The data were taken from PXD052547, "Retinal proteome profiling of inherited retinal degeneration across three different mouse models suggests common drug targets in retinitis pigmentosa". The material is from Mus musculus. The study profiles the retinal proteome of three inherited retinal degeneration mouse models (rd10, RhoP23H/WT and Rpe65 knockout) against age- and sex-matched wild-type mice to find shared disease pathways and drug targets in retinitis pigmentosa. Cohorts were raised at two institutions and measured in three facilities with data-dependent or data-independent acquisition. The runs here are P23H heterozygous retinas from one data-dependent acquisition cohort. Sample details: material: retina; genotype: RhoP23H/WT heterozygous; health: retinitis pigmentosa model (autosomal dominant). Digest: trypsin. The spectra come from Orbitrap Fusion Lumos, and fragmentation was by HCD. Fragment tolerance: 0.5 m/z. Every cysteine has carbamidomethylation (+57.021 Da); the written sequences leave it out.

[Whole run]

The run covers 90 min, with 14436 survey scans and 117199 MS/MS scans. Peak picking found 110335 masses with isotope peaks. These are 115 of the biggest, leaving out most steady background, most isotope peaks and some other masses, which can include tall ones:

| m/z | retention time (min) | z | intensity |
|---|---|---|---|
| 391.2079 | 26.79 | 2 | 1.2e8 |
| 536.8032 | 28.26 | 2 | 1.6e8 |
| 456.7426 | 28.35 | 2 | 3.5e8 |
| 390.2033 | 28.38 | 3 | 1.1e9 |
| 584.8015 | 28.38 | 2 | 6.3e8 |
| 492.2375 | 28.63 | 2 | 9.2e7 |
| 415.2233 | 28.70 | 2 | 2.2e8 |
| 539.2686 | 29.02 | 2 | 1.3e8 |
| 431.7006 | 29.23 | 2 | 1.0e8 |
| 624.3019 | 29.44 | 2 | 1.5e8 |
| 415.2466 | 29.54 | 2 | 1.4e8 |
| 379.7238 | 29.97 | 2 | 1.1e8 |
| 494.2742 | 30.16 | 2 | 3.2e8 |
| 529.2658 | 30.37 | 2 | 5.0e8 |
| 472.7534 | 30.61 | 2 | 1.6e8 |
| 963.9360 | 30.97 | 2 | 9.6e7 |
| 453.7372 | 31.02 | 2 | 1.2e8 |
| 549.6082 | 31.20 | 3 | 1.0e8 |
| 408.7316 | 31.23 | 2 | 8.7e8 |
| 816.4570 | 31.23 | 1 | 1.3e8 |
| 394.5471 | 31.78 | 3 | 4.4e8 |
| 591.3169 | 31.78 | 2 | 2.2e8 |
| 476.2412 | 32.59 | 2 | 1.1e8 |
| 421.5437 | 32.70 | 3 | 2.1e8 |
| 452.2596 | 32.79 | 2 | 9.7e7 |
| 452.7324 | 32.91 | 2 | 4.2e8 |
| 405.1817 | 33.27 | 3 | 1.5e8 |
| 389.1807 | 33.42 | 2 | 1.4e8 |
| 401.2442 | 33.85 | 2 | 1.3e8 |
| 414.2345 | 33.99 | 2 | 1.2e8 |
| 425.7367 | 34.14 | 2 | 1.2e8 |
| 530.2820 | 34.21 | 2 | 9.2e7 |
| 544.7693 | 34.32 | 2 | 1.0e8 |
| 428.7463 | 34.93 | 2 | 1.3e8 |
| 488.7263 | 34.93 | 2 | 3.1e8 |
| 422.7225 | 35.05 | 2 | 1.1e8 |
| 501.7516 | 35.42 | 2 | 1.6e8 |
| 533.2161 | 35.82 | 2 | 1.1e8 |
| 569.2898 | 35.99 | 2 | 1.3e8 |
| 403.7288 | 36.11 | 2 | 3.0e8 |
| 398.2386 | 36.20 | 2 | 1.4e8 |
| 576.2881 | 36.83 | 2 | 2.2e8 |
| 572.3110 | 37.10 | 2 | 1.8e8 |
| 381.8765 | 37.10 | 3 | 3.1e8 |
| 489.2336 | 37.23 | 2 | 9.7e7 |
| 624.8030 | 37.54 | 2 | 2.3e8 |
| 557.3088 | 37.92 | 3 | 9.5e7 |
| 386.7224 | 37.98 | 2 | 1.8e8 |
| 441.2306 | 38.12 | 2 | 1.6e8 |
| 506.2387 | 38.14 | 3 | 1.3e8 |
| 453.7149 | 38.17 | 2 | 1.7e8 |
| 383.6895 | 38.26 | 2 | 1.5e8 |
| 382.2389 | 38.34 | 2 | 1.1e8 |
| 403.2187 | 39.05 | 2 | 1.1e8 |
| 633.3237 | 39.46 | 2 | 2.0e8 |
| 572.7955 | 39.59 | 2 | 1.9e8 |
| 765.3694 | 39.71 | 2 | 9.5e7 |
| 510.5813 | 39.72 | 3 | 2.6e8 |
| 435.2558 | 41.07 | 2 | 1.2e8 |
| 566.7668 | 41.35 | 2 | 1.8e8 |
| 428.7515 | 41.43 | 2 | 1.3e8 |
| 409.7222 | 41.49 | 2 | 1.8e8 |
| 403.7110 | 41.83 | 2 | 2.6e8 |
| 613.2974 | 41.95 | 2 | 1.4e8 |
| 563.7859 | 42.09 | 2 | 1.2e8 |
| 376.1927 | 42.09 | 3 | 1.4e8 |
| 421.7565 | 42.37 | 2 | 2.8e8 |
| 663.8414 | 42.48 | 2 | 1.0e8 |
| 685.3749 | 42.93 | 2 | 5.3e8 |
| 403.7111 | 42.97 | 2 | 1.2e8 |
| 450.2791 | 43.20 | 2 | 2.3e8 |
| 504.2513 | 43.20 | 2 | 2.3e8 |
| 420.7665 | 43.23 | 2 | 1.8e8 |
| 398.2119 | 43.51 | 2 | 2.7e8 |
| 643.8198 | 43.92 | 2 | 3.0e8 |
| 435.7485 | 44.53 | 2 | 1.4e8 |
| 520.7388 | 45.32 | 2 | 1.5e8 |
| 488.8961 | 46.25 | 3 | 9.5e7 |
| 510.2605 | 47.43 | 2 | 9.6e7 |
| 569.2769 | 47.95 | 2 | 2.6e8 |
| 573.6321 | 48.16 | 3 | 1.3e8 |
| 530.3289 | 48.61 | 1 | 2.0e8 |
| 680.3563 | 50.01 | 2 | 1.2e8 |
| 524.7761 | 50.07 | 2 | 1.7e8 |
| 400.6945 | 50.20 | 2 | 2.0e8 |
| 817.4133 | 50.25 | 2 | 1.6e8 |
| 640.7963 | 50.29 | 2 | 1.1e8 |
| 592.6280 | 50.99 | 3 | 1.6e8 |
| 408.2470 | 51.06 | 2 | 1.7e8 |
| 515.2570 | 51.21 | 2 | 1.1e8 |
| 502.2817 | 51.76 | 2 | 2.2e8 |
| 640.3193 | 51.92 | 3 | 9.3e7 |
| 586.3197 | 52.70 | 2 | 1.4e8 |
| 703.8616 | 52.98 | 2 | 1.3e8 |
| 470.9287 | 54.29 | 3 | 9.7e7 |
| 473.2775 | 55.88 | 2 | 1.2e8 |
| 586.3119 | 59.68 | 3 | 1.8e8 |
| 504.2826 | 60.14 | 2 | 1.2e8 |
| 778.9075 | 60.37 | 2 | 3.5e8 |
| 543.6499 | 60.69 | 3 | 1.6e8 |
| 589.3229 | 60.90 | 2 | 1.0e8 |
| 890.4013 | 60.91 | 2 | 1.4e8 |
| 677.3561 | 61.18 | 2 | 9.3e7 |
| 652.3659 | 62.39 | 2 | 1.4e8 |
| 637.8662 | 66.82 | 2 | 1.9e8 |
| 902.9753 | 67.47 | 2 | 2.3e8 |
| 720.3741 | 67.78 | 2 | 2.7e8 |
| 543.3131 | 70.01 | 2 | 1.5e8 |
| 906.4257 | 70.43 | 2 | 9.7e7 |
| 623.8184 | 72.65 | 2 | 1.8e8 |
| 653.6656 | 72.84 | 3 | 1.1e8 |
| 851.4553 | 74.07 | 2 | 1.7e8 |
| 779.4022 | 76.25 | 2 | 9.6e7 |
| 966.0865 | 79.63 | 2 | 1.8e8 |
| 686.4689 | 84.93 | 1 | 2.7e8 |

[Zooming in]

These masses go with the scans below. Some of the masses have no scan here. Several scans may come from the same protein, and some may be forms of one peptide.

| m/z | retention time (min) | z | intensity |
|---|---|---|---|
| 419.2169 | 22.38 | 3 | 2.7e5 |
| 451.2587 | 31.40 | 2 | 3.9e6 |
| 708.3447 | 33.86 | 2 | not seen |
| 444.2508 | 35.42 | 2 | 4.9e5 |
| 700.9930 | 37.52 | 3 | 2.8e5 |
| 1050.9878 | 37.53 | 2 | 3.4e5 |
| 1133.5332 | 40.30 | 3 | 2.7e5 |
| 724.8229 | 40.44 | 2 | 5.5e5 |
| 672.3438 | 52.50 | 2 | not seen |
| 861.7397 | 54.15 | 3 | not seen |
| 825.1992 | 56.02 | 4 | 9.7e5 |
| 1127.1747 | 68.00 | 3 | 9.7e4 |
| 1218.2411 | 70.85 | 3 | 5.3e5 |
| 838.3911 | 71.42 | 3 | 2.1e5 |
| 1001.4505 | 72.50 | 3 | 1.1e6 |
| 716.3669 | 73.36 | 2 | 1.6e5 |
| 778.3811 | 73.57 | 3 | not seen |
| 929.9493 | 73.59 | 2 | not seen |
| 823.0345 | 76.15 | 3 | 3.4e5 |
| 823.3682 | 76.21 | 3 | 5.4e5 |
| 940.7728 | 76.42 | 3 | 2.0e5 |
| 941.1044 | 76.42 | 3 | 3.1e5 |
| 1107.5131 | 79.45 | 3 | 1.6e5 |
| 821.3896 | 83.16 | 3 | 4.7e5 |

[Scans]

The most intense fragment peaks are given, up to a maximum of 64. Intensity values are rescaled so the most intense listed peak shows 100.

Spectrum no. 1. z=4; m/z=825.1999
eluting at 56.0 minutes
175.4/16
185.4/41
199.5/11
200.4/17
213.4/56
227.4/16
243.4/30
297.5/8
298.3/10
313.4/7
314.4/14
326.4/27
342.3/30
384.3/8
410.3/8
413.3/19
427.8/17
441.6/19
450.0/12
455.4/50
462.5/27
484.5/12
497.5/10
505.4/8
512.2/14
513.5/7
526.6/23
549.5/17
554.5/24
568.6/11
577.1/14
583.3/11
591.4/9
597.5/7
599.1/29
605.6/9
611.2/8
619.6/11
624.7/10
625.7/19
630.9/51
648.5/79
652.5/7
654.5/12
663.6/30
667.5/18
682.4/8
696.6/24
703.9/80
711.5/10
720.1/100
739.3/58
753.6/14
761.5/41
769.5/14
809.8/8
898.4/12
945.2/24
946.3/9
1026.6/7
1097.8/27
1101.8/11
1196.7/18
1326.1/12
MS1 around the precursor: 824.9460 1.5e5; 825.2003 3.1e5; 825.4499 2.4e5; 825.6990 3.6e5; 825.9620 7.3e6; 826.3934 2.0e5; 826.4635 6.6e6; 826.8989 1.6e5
Sequences that fit:
#1 ILAAQAQLSAQGGAQPSVEAPAPPRPTATQLTR via the M+1 peak (moderate, 65%)
Fragment ions: 703.9 y13^2, 739.3 y14^2, 185.4 b4^2, 945.2 y18^2, 1196.7 b25-H2O^2, 227.4 b2, 753.6 b16^2, 1101.8 y22^2, 619.6 y11^2, 497.5 b5, 298.3 b3, 809.8 b8, 1026.6 y9-NH3

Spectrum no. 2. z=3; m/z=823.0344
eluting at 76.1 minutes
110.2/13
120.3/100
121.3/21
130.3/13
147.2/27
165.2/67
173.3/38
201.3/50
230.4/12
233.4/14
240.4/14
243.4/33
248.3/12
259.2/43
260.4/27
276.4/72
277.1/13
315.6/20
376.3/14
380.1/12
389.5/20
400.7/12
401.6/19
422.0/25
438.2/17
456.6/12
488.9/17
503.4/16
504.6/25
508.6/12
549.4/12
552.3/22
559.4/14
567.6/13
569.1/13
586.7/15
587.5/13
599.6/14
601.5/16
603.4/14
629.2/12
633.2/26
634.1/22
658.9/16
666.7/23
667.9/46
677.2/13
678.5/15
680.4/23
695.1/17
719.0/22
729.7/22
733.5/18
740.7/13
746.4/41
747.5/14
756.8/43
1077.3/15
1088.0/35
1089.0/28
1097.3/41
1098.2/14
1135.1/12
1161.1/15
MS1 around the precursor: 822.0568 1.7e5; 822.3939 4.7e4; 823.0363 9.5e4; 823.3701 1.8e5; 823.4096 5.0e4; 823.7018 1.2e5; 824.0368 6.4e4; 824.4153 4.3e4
Sequences that fit:
#1 FQQDDAHIFCAMEQIEDEIK (very high, 99%)
Fragment ions: 120.3 imm. F, 276.4 b2, 259.2 b2-NH3, 756.8 y12^2, 746.4 y6, 147.2 y1, 633.2 y5, 422.0 b7^2, 504.6 y4, 389.5 y3, 747.5 y6 M+1, 376.3 a3, 603.4 y10^2, 110.2 imm. H, 248.3 a2

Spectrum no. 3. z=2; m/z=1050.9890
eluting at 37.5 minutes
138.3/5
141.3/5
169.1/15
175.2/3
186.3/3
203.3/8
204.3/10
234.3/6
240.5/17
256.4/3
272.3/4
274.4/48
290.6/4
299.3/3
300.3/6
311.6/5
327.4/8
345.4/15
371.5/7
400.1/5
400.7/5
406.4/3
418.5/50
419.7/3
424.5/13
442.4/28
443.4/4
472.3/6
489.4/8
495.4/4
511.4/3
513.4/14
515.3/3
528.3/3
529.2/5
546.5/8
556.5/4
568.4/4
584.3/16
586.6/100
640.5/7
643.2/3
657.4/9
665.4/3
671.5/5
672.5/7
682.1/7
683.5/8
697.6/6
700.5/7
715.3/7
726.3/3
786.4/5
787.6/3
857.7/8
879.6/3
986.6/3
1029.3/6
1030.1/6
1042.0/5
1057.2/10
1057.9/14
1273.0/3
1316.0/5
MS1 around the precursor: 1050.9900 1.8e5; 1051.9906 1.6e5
Sequences that fit:
#1 SDAAPAASDSK(+43.01)PSSAEPAPSSK (high, 90%)
Fragment ions: 586.6 y6, 418.5 y4, 274.4 b3, 442.4 b5, 584.3 b7, 345.4 b4, 1057.9 y11, 513.4 b6, 424.5 b5-H2O, 327.4 b4-H2O, 203.3 b2, 489.4 y5, 697.6 y7-H2O, 234.3 y2, 671.5 b8, 495.4 b6-H2O, 443.4 b5 M+1, 556.5 a7, 256.4 b3-H2O, 175.2 a2, 419.7 y4 M+1

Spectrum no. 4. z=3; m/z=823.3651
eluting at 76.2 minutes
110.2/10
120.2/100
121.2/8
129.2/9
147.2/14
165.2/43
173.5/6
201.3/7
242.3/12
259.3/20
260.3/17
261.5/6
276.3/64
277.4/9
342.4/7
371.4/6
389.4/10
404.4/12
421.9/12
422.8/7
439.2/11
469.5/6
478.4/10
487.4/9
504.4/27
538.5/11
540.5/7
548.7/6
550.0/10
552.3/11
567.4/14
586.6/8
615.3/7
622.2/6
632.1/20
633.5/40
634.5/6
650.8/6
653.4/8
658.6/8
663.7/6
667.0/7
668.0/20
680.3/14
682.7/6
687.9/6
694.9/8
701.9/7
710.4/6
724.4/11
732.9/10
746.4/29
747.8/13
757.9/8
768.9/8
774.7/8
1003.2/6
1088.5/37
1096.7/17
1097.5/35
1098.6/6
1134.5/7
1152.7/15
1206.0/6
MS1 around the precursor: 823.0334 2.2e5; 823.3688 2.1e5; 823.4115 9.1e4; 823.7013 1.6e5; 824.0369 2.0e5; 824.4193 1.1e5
Sequences that fit:
#1 FQQDDAHIFCAMEQIEDEIK via the M+1 peak (moderate, 65%)
#2 FQQ(+0.98)DDAHIFCAMEQIEDEIK (very low, 15%)
The 1 Da shift has two readings: isotope or deamidation.
Fragment ions (first sequence): 120.2 imm. F, 276.3 b2, 633.5 y5, 746.4 y6, 504.4 y4, 259.3 b2-NH3, 632.1 b10^2, 1096.7 y18^2, 147.2 y1, 404.4 b3, 421.9 b7^2, 242.3 y2-H2O, 110.2 imm. H, 478.4 b8^2, 389.4 y3, 732.9 b12^2, 129.2 y1-H2O, 487.4 y4-NH3, 658.6 b11-H2O^2, 615.3 y5-H2O, 1134.5 y9, 371.4 y3-H2O

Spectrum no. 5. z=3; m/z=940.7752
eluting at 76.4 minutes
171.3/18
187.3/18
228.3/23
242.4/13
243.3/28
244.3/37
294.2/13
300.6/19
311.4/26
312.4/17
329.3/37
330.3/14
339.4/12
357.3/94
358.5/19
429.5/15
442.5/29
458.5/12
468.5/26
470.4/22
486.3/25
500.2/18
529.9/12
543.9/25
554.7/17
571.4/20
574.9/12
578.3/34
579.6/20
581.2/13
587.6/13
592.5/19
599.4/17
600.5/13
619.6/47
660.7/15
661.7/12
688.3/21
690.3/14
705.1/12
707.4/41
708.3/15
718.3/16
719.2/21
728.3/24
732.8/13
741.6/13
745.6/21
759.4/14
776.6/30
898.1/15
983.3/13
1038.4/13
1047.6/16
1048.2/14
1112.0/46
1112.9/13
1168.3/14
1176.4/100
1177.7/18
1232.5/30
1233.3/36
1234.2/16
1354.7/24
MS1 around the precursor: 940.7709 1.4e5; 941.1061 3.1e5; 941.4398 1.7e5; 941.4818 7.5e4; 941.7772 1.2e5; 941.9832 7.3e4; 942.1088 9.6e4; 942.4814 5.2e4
Sequences that fit:
#1 IGGELEEQAVMLDDFSHELESTQSR (very high, 99%)
Fragment ions: 1176.4 y20^2, 357.3 b4, 1112.0 y19^2, 707.4 y6, 578.3 y5, 1232.5 y21^2, 543.9 y9^2, 728.3 b7, 228.3 b3, 470.4 b5, 571.4 a6, 358.5 b4 M+1, 171.3 b2, 599.4 b6, 718.3 y12^2, 708.3 y6 M+1, 898.1 y15^2, 983.3 y17^2, 587.6 y10^2

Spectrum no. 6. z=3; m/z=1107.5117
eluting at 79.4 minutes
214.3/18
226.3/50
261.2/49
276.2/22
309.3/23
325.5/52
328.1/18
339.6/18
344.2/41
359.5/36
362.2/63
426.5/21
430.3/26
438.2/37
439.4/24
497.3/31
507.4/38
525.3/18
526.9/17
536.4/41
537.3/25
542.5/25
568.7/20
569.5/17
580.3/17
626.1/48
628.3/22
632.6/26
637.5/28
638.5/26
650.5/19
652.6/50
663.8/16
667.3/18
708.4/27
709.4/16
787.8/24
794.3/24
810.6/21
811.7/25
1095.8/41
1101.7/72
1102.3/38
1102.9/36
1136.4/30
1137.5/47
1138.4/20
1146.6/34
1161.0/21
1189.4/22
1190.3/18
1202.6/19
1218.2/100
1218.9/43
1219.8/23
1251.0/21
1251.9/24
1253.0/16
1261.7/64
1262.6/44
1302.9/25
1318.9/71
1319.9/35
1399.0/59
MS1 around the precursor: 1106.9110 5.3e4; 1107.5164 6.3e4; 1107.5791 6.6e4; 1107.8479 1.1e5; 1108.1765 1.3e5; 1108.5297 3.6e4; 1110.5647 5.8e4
Sequences that fit:
#1 METYCNSGSTDTSSVIN(+0.98)AVTHALTAATPYTR (high, 90%)
Fragment ions: 1218.2 y24^2, 1101.7 prec-H2O^3, 1318.9 y26^2, 1261.7 y25^2, 362.2 b3, 1399.0 y27^2, 261.2 b2, 344.2 b3-H2O, 536.4 y4, 1095.8 y21^2, 507.4 b4-H2O, 497.3 y9^2 or a4, 637.5 y5, 708.4 y6, 1302.9 y12, 794.3 y15^2, 276.2 y2, 525.3 b4, 667.3 b5-H2O, 709.4 y6 M+1

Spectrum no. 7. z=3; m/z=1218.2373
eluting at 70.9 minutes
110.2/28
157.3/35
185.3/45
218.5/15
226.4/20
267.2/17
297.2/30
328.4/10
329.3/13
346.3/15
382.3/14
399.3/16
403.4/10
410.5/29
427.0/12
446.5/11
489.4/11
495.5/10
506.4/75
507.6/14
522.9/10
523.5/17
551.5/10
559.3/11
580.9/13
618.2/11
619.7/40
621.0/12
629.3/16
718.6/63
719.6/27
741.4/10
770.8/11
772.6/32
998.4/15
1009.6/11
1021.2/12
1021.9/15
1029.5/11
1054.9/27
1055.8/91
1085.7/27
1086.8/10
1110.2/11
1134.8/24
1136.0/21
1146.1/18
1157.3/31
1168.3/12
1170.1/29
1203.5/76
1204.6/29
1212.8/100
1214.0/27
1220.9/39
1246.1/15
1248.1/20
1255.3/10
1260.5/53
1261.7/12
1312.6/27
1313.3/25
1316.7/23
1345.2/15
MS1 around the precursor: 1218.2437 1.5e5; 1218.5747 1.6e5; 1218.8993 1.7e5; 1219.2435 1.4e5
Sequences that fit:
#1 AIVDCGFEHPSEVQHECIPQ(+0.98)AILGMDVLCQAK (moderate, 65%)
#2 AIVDCGFEHPSEVQ(+0.98)HECIPQAILGMDVLCQAK (very low, 25%)
Positional isomers that this scan does not fully resolve.
Fragment ions (first sequence): 1203.5 b21^2, 506.4 y4, 718.6 y6, 1260.5 b22^2, 185.3 b2, 1220.9 y21^2, 157.3 a2, 1157.3 y30^3, 110.2 imm. H, 1085.7 y28^3, 719.6 y6 M+1, 1134.8 y10, 1316.7 b23^2, 399.3 b4, 346.3 y3, 1345.2 b24^2, 998.4 b17^2, 507.6 y4 M+1, 1168.3 b20^2, 489.4 y4-NH3, 1029.5 b9, 328.4 y3-H2O, 1255.3 y22-H2O^2

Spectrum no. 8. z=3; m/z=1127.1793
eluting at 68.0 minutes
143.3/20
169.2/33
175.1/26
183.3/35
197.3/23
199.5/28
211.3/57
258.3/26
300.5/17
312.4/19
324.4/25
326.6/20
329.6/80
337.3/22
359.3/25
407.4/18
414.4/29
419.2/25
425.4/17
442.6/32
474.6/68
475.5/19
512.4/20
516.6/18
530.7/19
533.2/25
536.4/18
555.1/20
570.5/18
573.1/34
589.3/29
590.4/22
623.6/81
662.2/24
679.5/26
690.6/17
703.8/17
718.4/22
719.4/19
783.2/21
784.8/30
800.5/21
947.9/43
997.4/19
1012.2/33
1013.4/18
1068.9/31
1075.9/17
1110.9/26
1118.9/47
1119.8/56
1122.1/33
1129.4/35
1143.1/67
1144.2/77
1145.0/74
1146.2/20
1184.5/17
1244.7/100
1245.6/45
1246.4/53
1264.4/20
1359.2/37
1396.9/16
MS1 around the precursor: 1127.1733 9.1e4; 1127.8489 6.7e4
Sequences that fit:
#1 AAADLM(+15.99)TYCDAHACEDPLITPVPTSENPFR via the M+1 peak (moderate, 70%)
Fragment ions: 1244.7 y11, 329.6 b4, 474.6 y8^2, 1118.9 b20^2, 1245.6 y11 M+1, 947.9 y8, 1359.2 b25^2, 442.6 b5, 784.8 b14^2 or y14^2, 414.4 a5, 589.3 b6, 175.1 y1, 679.5 y12^2, 419.2 y3, 143.3 b2, 690.6 b7

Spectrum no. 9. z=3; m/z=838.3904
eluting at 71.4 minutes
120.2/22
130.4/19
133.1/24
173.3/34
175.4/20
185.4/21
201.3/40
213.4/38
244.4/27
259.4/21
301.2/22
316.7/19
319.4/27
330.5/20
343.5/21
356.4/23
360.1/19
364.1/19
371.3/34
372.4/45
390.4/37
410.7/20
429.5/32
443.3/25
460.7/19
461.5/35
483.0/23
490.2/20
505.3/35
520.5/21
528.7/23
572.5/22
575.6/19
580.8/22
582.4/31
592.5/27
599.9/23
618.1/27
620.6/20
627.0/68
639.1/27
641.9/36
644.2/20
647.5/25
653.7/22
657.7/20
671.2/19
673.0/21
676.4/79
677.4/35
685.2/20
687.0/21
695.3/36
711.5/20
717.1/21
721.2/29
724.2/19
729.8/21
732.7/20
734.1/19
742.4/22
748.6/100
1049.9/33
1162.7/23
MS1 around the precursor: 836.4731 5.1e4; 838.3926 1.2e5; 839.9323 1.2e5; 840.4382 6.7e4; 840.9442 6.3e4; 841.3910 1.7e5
Sequences that fit:
#1 EM(+15.99)LAGCGAGTCQVIVTTPMEMLK (high, 90%)
Fragment ions: 748.6 y6, 676.4 b13^2, 627.0 b12^2, 372.4 b3-H2O, 390.4 b3, 695.3 y12^2, 461.5 b4, 1049.9 y9, 618.1 b12-H2O^2, 1162.7 y10, 520.5 y4, 724.2 b14-H2O^2

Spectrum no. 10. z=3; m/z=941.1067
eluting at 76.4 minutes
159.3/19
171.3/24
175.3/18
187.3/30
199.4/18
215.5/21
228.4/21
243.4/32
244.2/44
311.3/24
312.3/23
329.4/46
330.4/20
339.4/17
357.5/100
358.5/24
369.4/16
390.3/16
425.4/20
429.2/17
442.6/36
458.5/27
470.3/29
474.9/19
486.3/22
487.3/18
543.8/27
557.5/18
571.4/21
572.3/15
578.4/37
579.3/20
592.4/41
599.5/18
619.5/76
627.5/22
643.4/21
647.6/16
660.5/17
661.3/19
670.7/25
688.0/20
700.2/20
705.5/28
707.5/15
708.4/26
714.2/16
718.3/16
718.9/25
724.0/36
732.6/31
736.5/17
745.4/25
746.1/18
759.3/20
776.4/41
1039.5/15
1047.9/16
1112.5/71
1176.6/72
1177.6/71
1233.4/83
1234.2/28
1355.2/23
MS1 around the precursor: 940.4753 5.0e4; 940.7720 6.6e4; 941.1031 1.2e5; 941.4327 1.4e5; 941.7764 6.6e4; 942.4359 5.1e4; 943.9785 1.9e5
Sequences that fit:
#1 IGGELEEQAVMLDDFSHELESTQSR via the M+1 peak (low, 40%)
#2 IGGELEEQ(+0.98)AVMLDDFSHELESTQSR (very low, 15%)
#3 IGGELEEQAVMLDDFSHELESTQ(+0.98)SR (very low, 5%)
Fragment ions (first sequence): 357.5 b4, 578.4 y5, 470.3 b5, 171.3 b2, 358.5 b4 M+1, 228.4 b3, 571.4 a6, 599.5 b6, 175.3 y1, 390.3 y3, 718.3 y12^2, 707.5 y6

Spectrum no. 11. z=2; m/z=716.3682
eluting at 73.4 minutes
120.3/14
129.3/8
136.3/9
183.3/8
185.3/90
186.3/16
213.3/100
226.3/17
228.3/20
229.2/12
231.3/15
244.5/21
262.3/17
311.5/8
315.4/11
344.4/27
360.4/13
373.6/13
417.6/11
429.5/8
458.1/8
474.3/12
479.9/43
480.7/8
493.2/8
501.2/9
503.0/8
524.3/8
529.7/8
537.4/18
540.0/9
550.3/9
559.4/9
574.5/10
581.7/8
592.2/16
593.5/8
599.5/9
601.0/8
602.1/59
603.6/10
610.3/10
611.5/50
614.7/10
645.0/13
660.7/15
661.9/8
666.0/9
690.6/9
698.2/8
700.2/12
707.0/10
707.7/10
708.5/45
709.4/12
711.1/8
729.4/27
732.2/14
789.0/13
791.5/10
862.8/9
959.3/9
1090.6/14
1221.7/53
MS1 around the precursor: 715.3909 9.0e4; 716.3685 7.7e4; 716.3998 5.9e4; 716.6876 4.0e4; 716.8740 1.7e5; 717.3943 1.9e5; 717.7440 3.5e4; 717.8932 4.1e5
Sequences that fit:
#1 IVFNPEEWIER (high, 95%)
Fragment ions: 213.3 b2, 185.3 a2, 479.9 y7^2, 120.3 imm. F, 360.4 b3, 474.3 b4, 417.6 y3, 610.3 y9^2, 603.6 y4

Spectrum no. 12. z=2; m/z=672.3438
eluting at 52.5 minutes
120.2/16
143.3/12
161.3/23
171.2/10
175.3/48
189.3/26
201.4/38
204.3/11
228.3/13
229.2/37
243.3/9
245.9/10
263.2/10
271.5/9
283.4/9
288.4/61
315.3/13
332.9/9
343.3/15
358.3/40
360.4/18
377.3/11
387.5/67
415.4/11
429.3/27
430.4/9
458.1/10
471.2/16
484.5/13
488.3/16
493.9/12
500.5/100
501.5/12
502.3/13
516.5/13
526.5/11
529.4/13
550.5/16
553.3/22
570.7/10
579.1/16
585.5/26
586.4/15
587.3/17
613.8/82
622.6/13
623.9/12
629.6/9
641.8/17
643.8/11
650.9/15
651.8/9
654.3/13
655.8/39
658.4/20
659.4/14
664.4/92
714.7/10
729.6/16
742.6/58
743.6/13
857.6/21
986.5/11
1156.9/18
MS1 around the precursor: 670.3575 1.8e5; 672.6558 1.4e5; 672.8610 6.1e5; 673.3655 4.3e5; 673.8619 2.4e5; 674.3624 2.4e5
Sequences that fit:
#1 DLEAADAAALQAGK (very high, 99%)
Fragment ions: 500.5 b5, 358.3 b3, 201.4 a2, 229.2 b2, 429.3 b4, 658.4 y7, 587.3 y6 or a6, 729.6 y8, 516.5 y5, 493.9 y11^2, 501.5 b5 M+1, 204.3 y2, 430.4 b4 M+1

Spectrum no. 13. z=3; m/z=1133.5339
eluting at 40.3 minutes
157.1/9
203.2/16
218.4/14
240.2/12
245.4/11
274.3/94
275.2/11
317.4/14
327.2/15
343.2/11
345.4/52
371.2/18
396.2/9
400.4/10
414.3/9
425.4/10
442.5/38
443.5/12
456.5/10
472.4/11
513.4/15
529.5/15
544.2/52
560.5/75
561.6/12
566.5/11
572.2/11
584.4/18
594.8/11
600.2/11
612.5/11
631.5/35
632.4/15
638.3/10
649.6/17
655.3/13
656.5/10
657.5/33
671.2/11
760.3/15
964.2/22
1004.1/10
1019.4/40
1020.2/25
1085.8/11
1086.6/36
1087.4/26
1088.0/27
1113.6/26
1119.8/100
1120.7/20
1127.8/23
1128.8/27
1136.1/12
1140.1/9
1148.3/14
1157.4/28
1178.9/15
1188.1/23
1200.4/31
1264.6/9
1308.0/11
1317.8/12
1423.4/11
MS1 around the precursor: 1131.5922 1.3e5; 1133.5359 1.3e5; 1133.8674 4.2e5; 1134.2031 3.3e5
Sequences that fit:
#1 SDAAPAASDSKPSSAEPAPSSK(+43.01)ETPAASEAPSSAAK (very low, 25%)
#2 SDAAPAASDSK(+43.01)PSSAEPAPSSKETPAASEAPSSAAK (very low, 5%)
Positional isomers that this scan does not fully resolve.
Fragment ions (first sequence): 274.3 b3, 560.5 y6, 544.2 y12^2, 345.4 b4, 442.5 b5, 1086.6 y12, 631.5 y7, 1157.4 b24^2, 1087.4 y12 M+1, 1127.8 prec-H2O^3, 964.2 y20^2, 584.4 b7, 203.2 b2, 513.4 b6, 632.4 y7 M+1, 1148.3 b24-H2O^2, 218.4 y2, 561.6 y6 M+1, 443.5 b5 M+1, 566.5 b7-H2O

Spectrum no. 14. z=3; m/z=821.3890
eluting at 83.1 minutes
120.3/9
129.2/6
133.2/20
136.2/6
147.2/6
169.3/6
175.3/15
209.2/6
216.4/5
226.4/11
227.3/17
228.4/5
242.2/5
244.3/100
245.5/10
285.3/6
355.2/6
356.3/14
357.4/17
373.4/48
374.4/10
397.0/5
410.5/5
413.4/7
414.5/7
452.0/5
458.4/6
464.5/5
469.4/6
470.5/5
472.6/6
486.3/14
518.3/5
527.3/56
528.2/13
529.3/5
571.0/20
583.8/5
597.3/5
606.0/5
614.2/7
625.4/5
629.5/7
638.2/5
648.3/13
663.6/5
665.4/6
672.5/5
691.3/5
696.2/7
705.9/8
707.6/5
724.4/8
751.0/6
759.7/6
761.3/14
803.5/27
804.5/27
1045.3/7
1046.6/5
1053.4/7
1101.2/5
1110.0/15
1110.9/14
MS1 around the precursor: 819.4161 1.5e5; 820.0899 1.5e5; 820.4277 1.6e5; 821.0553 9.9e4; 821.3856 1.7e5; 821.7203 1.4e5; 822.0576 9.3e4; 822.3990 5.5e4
Sequences that fit:
#1 DQELYFFHELSPGSCFFLPK via the M+1 peak (low, 50%)
Fragment ions: 244.3 y2, 527.3 y9^2, 373.4 b3, 357.4 y3, 227.3 y2-NH3 or b2-NH3, 356.3 b3-NH3, 486.3 b4, 374.4 b3 M+1, 120.3 imm. F, 1045.3 y17^2, 136.2 imm. Y, 751.0 y13-H2O^2, 129.2 y1-H2O, 458.4 a4, 147.2 y1, 469.4 b4-NH3

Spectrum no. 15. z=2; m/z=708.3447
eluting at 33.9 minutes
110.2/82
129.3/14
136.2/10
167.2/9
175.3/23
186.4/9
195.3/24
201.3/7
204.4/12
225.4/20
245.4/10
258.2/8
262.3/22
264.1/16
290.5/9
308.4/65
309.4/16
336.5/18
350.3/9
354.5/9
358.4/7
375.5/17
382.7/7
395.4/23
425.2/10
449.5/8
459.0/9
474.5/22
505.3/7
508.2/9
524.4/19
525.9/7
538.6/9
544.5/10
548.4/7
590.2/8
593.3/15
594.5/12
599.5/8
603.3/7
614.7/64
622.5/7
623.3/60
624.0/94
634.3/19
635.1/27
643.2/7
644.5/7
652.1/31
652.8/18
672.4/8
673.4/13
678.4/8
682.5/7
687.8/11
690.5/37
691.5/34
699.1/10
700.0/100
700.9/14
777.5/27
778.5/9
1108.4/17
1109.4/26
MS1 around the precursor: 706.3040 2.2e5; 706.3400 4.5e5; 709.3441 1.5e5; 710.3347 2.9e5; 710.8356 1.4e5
Sequences that fit:
#1 LGHSEDSSEVLSR (very high, 99%)
Fragment ions: 110.2 imm. H, 308.4 b3, 623.3 y11^2, 690.5 y6, 652.1 y12^2, 777.5 y7, 395.4 b4, 175.3 y1, 262.3 y2, 474.5 y4, 524.4 b5, 375.5 y3, 245.4 y2-NH3, 778.5 y7 M+1, 622.5 b6-NH3, 643.2 y12-H2O^2, 358.4 y3-NH3, 603.3 y5

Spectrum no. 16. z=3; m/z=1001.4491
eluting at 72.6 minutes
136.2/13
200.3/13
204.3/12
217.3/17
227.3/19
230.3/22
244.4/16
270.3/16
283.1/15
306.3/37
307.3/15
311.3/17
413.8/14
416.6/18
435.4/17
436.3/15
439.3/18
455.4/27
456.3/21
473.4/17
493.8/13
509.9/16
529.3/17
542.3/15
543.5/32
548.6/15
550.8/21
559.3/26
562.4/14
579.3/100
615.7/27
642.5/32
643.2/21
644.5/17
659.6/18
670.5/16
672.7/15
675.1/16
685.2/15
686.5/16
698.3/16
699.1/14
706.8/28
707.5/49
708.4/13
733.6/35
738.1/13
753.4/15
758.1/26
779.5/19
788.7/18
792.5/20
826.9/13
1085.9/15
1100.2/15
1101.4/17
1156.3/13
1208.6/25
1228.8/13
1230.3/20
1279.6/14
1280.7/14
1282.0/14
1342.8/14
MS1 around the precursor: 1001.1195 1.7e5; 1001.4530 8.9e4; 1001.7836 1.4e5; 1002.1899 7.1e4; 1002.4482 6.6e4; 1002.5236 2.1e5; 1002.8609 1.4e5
Sequences that fit:
#1 RQDLEDSLQAQQYFADANEAESWMR via the M+1 peak (low, 55%)
#2 RQDLEDSLQAQ(+0.98)QYFADANEAESWMR (very low, 10%)
#3 RQDLEDSLQAQQ(+0.98)YFADANEAESWMR (very low, 5%)
Fragment ions (first sequence): 579.3 y4, 306.3 y2, 642.5 b5, 543.5 b9^2, 1208.6 y10, 643.2 b11^2, 779.5 y6, 788.7 b13^2, 1279.6 y11, 562.4 y4-NH3, 708.4 y5, 136.2 imm. Y

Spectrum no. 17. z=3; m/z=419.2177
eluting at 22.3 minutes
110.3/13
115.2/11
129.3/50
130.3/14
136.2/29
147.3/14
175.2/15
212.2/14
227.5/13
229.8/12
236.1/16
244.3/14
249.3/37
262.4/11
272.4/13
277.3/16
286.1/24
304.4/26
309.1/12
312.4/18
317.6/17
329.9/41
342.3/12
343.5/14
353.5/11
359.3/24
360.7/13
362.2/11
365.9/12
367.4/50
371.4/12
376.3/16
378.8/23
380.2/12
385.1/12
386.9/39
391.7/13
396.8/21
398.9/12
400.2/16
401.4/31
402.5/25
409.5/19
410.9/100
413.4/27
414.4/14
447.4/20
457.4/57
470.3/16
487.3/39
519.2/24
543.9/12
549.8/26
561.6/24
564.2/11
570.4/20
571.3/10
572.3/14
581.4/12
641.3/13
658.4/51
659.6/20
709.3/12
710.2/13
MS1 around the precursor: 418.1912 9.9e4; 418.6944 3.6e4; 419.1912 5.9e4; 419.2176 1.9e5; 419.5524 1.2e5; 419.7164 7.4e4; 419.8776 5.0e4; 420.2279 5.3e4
Sequences that fit:
#1 KVNQQPNANDK (very high, 99%)
Fragment ions: 658.4 y6, 129.3 y1-H2O, 329.9 y6^2, 447.4 y4, 659.6 y6 M+1, 376.3 y3, 470.3 b4, 147.3 y1, 342.3 b3, 262.4 y2

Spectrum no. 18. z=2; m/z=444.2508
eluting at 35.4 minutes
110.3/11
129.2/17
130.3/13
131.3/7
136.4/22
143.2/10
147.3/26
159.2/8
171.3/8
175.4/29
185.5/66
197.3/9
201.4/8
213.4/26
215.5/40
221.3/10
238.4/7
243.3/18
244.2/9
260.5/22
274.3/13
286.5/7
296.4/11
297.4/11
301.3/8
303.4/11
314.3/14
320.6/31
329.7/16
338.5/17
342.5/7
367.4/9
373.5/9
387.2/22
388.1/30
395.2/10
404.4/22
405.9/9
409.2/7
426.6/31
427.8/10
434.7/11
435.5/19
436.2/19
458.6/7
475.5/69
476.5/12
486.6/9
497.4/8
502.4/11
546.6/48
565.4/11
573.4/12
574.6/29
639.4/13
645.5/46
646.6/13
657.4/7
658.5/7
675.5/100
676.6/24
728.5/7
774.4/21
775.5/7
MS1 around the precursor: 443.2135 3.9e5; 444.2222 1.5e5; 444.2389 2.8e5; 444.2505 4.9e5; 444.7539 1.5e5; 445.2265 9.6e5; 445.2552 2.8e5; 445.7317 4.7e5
Sequences that fit:
#1 ELAVATGAR (very high, 99%)
Fragment ions: 475.5 y5, 645.5 y7, 215.5 a2, 574.6 y6, 175.4 y1, 404.4 y4, 435.5 prec-H2O^2, 243.3 b2, 314.3 b3, 646.6 y7 M+1, 476.5 y5 M+1, 296.4 b3-H2O, 303.4 y3, 238.4 y5^2

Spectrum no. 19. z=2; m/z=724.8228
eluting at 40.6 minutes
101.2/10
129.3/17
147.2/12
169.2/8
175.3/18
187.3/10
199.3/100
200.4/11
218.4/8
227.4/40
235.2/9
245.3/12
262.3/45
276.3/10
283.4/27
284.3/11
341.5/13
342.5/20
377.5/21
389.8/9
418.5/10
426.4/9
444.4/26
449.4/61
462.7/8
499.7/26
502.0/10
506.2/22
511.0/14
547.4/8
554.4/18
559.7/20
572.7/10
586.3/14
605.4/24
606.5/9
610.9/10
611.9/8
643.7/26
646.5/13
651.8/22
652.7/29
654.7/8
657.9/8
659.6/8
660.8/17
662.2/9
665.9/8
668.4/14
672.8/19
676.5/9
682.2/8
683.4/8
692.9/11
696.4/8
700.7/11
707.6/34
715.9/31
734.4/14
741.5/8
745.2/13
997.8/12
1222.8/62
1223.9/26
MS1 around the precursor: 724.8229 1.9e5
Sequences that fit:
#1 IIDEDEEVESDR (very high, 98%)
Fragment ions: 199.3 a2, 1222.8 y10, 227.4 b2, 715.9 prec-H2O^2, 1223.9 y10 M+1, 605.4 y5, 506.2 y4, 377.5 y3, 342.5 b3, 175.3 y1, 554.4 y9^2, 734.4 y6, 668.4 y11^2, 586.3 b5, 606.5 y5 M+1

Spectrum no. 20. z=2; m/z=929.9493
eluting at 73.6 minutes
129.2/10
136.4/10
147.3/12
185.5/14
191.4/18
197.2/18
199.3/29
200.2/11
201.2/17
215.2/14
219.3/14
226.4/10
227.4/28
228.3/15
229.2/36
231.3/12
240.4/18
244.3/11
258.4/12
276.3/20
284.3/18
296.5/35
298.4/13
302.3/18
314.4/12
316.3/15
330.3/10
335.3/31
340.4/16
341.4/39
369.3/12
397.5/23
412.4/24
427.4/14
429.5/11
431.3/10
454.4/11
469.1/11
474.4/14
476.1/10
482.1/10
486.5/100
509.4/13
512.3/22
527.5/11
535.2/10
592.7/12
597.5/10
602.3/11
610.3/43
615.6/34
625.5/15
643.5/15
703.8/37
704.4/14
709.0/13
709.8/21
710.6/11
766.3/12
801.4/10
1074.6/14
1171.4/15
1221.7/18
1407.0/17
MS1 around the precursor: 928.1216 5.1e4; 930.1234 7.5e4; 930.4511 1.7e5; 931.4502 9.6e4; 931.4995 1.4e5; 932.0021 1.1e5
Sequences that fit:
#1 LILGLQDNPWVCDCR (high, 90%)
Fragment ions: 610.3 y4, 335.3 y2, 199.3 a2, 227.4 b2, 397.5 b4, 1221.7 y9, 340.4 b3

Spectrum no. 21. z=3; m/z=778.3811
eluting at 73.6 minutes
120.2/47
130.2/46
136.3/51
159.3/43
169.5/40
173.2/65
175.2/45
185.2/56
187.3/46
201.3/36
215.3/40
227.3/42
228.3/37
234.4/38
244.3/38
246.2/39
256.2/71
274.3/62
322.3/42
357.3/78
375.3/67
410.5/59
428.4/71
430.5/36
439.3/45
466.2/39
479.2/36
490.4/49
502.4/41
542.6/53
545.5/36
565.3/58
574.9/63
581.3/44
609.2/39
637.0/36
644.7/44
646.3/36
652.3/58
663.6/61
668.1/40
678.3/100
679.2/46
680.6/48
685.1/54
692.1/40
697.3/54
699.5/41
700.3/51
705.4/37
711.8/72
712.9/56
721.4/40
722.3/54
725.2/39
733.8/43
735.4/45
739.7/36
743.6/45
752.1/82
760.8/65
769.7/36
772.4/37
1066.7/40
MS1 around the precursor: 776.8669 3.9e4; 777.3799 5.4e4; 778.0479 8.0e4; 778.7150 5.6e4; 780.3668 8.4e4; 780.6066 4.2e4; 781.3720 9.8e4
Sequences that fit: no peptide assigned

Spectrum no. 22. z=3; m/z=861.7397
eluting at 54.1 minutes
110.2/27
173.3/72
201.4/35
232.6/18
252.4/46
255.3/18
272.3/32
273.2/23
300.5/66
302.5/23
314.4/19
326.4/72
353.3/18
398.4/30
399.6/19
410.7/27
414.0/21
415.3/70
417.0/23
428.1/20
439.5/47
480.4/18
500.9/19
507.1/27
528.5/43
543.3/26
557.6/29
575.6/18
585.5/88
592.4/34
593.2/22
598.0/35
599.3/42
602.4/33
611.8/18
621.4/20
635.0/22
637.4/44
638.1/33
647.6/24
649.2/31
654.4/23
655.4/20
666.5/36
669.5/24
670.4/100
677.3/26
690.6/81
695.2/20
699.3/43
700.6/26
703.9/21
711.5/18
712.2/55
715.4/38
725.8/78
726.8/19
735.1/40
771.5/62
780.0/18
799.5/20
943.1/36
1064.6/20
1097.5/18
Sequences that fit:
#1 SIVQGCHNSAELTAEITTACTYR via the M+1 peak (high, 90%)
Fragment ions: 670.4 y5, 173.3 a2, 300.5 b3 or y4^2, 771.5 y6, 439.5 y3, 699.3 b13^2, 599.3 y4, 735.1 b14^2, 201.4 b2, 592.4 b11^2, 272.3 a3, 649.2 b12^2, 110.2 imm. H, 700.6 y12^2, 635.0 y11-H2O^2, 799.5 b15^2

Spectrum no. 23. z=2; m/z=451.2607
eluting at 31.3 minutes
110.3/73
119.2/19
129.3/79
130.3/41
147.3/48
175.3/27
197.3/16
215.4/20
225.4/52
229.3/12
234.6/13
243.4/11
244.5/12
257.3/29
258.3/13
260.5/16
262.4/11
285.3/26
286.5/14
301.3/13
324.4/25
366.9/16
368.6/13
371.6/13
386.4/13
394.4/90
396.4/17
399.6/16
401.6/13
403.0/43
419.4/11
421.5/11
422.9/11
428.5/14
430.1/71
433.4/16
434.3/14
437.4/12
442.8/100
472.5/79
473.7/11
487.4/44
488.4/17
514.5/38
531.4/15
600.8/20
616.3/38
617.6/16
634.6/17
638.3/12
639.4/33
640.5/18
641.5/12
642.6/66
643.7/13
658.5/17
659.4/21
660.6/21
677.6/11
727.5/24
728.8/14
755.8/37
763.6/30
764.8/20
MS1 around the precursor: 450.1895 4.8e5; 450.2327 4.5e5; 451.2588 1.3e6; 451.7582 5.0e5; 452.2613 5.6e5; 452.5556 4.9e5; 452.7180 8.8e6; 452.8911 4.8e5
Sequences that fit:
#1 QGGQTVALK (very low, 35%)
Fragment ions: 472.5 b5, 129.3 y1-H2O, 642.6 b7, 225.4 b3-H2O, 147.3 y1, 755.8 b8, 659.4 y6, 215.4 a3, 260.5 y2, 531.4 y5, 643.7 b7 M+1, 243.4 b3, 473.7 b5 M+1

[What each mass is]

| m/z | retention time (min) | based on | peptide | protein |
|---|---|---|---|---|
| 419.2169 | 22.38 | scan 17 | KVNQQPNANDK | Usp14 |
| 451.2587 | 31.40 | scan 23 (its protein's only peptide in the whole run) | QGGQTVALK (only a guess) | Sbk3, if the peptide is right (rests on one peptide) |
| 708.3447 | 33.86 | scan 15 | LGHSEDSSEVLSR | Lrit1 |
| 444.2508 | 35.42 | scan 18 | ELAVATGAR | Rgs9bp |
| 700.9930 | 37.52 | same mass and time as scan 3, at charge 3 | SDAAPAASDSK(+43.01)PSSAEPAPSSK | Basp1 |
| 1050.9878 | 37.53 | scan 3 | SDAAPAASDSK(+43.01)PSSAEPAPSSK | Basp1 |
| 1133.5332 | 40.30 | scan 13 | SDAAPAASDSKPSSAEPAPSSK(+43.01)ETPAASEAPSSAAK (only a guess) | Basp1, if the peptide is right |
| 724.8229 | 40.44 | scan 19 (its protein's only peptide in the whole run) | IIDEDEEVESDR | Ccdc117 (rests on one peptide) |
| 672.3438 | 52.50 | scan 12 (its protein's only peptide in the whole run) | DLEAADAAALQAGK | Rdh10 (rests on one peptide) |
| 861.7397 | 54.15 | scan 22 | SIVQGCHNSAELTAEITTACTYR via the M+1 peak | Sntb1 |
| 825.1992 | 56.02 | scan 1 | ILAAQAQLSAQGGAQPSVEAPAPPRPTATQLTR via the M+1 peak (uncertain) | Slc25a22, if the peptide is right |
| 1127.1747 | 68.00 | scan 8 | AAADLM(+15.99)TYCDAHACEDPLITPVPTSENPFR via the M+1 peak (uncertain) | Gng3, if the peptide is right |
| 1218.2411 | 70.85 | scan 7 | AIVDCGFEHPSEVQHECIPQ(+0.98)AILGMDVLCQAK (site uncertain) | Ddx39b (or a close relative) |
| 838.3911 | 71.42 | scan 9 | EM(+15.99)LAGCGAGTCQVIVTTPMEMLK | Slc25a22 |
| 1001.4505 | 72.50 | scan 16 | RQDLEDSLQAQQYFADANEAESWMR via the M+1 peak (uncertain) | Sptan1, if the peptide is right |
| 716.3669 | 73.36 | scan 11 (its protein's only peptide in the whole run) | IVFNPEEWIER | Tmem260 (rests on one peptide) |
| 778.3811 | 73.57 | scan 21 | no label | - |
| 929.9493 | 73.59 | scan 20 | LILGLQDNPWVCDCR | Lrit1 |
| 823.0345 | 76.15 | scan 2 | FQQDDAHIFCAMEQIEDEIK | Tars1 |
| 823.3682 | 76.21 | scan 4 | FQQDDAHIFCAMEQIEDEIK via the M+1 peak (uncertain) | Tars1, if the peptide is right |
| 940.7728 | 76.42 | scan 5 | IGGELEEQAVMLDDFSHELESTQSR | Stx6 |
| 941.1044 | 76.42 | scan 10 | IGGELEEQAVMLDDFSHELESTQSR via the M+1 peak (only a guess) | Stx6, if the peptide is right |
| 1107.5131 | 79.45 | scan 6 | METYCNSGSTDTSSVIN(+0.98)AVTHALTAATPYTR | Bdh1 |
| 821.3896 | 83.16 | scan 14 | DQELYFFHELSPGSCFFLPK via the M+1 peak (only a guess) | Tars1, if the peptide is right |

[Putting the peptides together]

- Scans 15 and 20: 2 peptides of Leucine-rich repeat, immunoglobulin-like domain and transmembrane domain-containing protein 1 (Lrit1, Q8K099). These scans cover residues 194-208 and 578-590 of its 624 residues.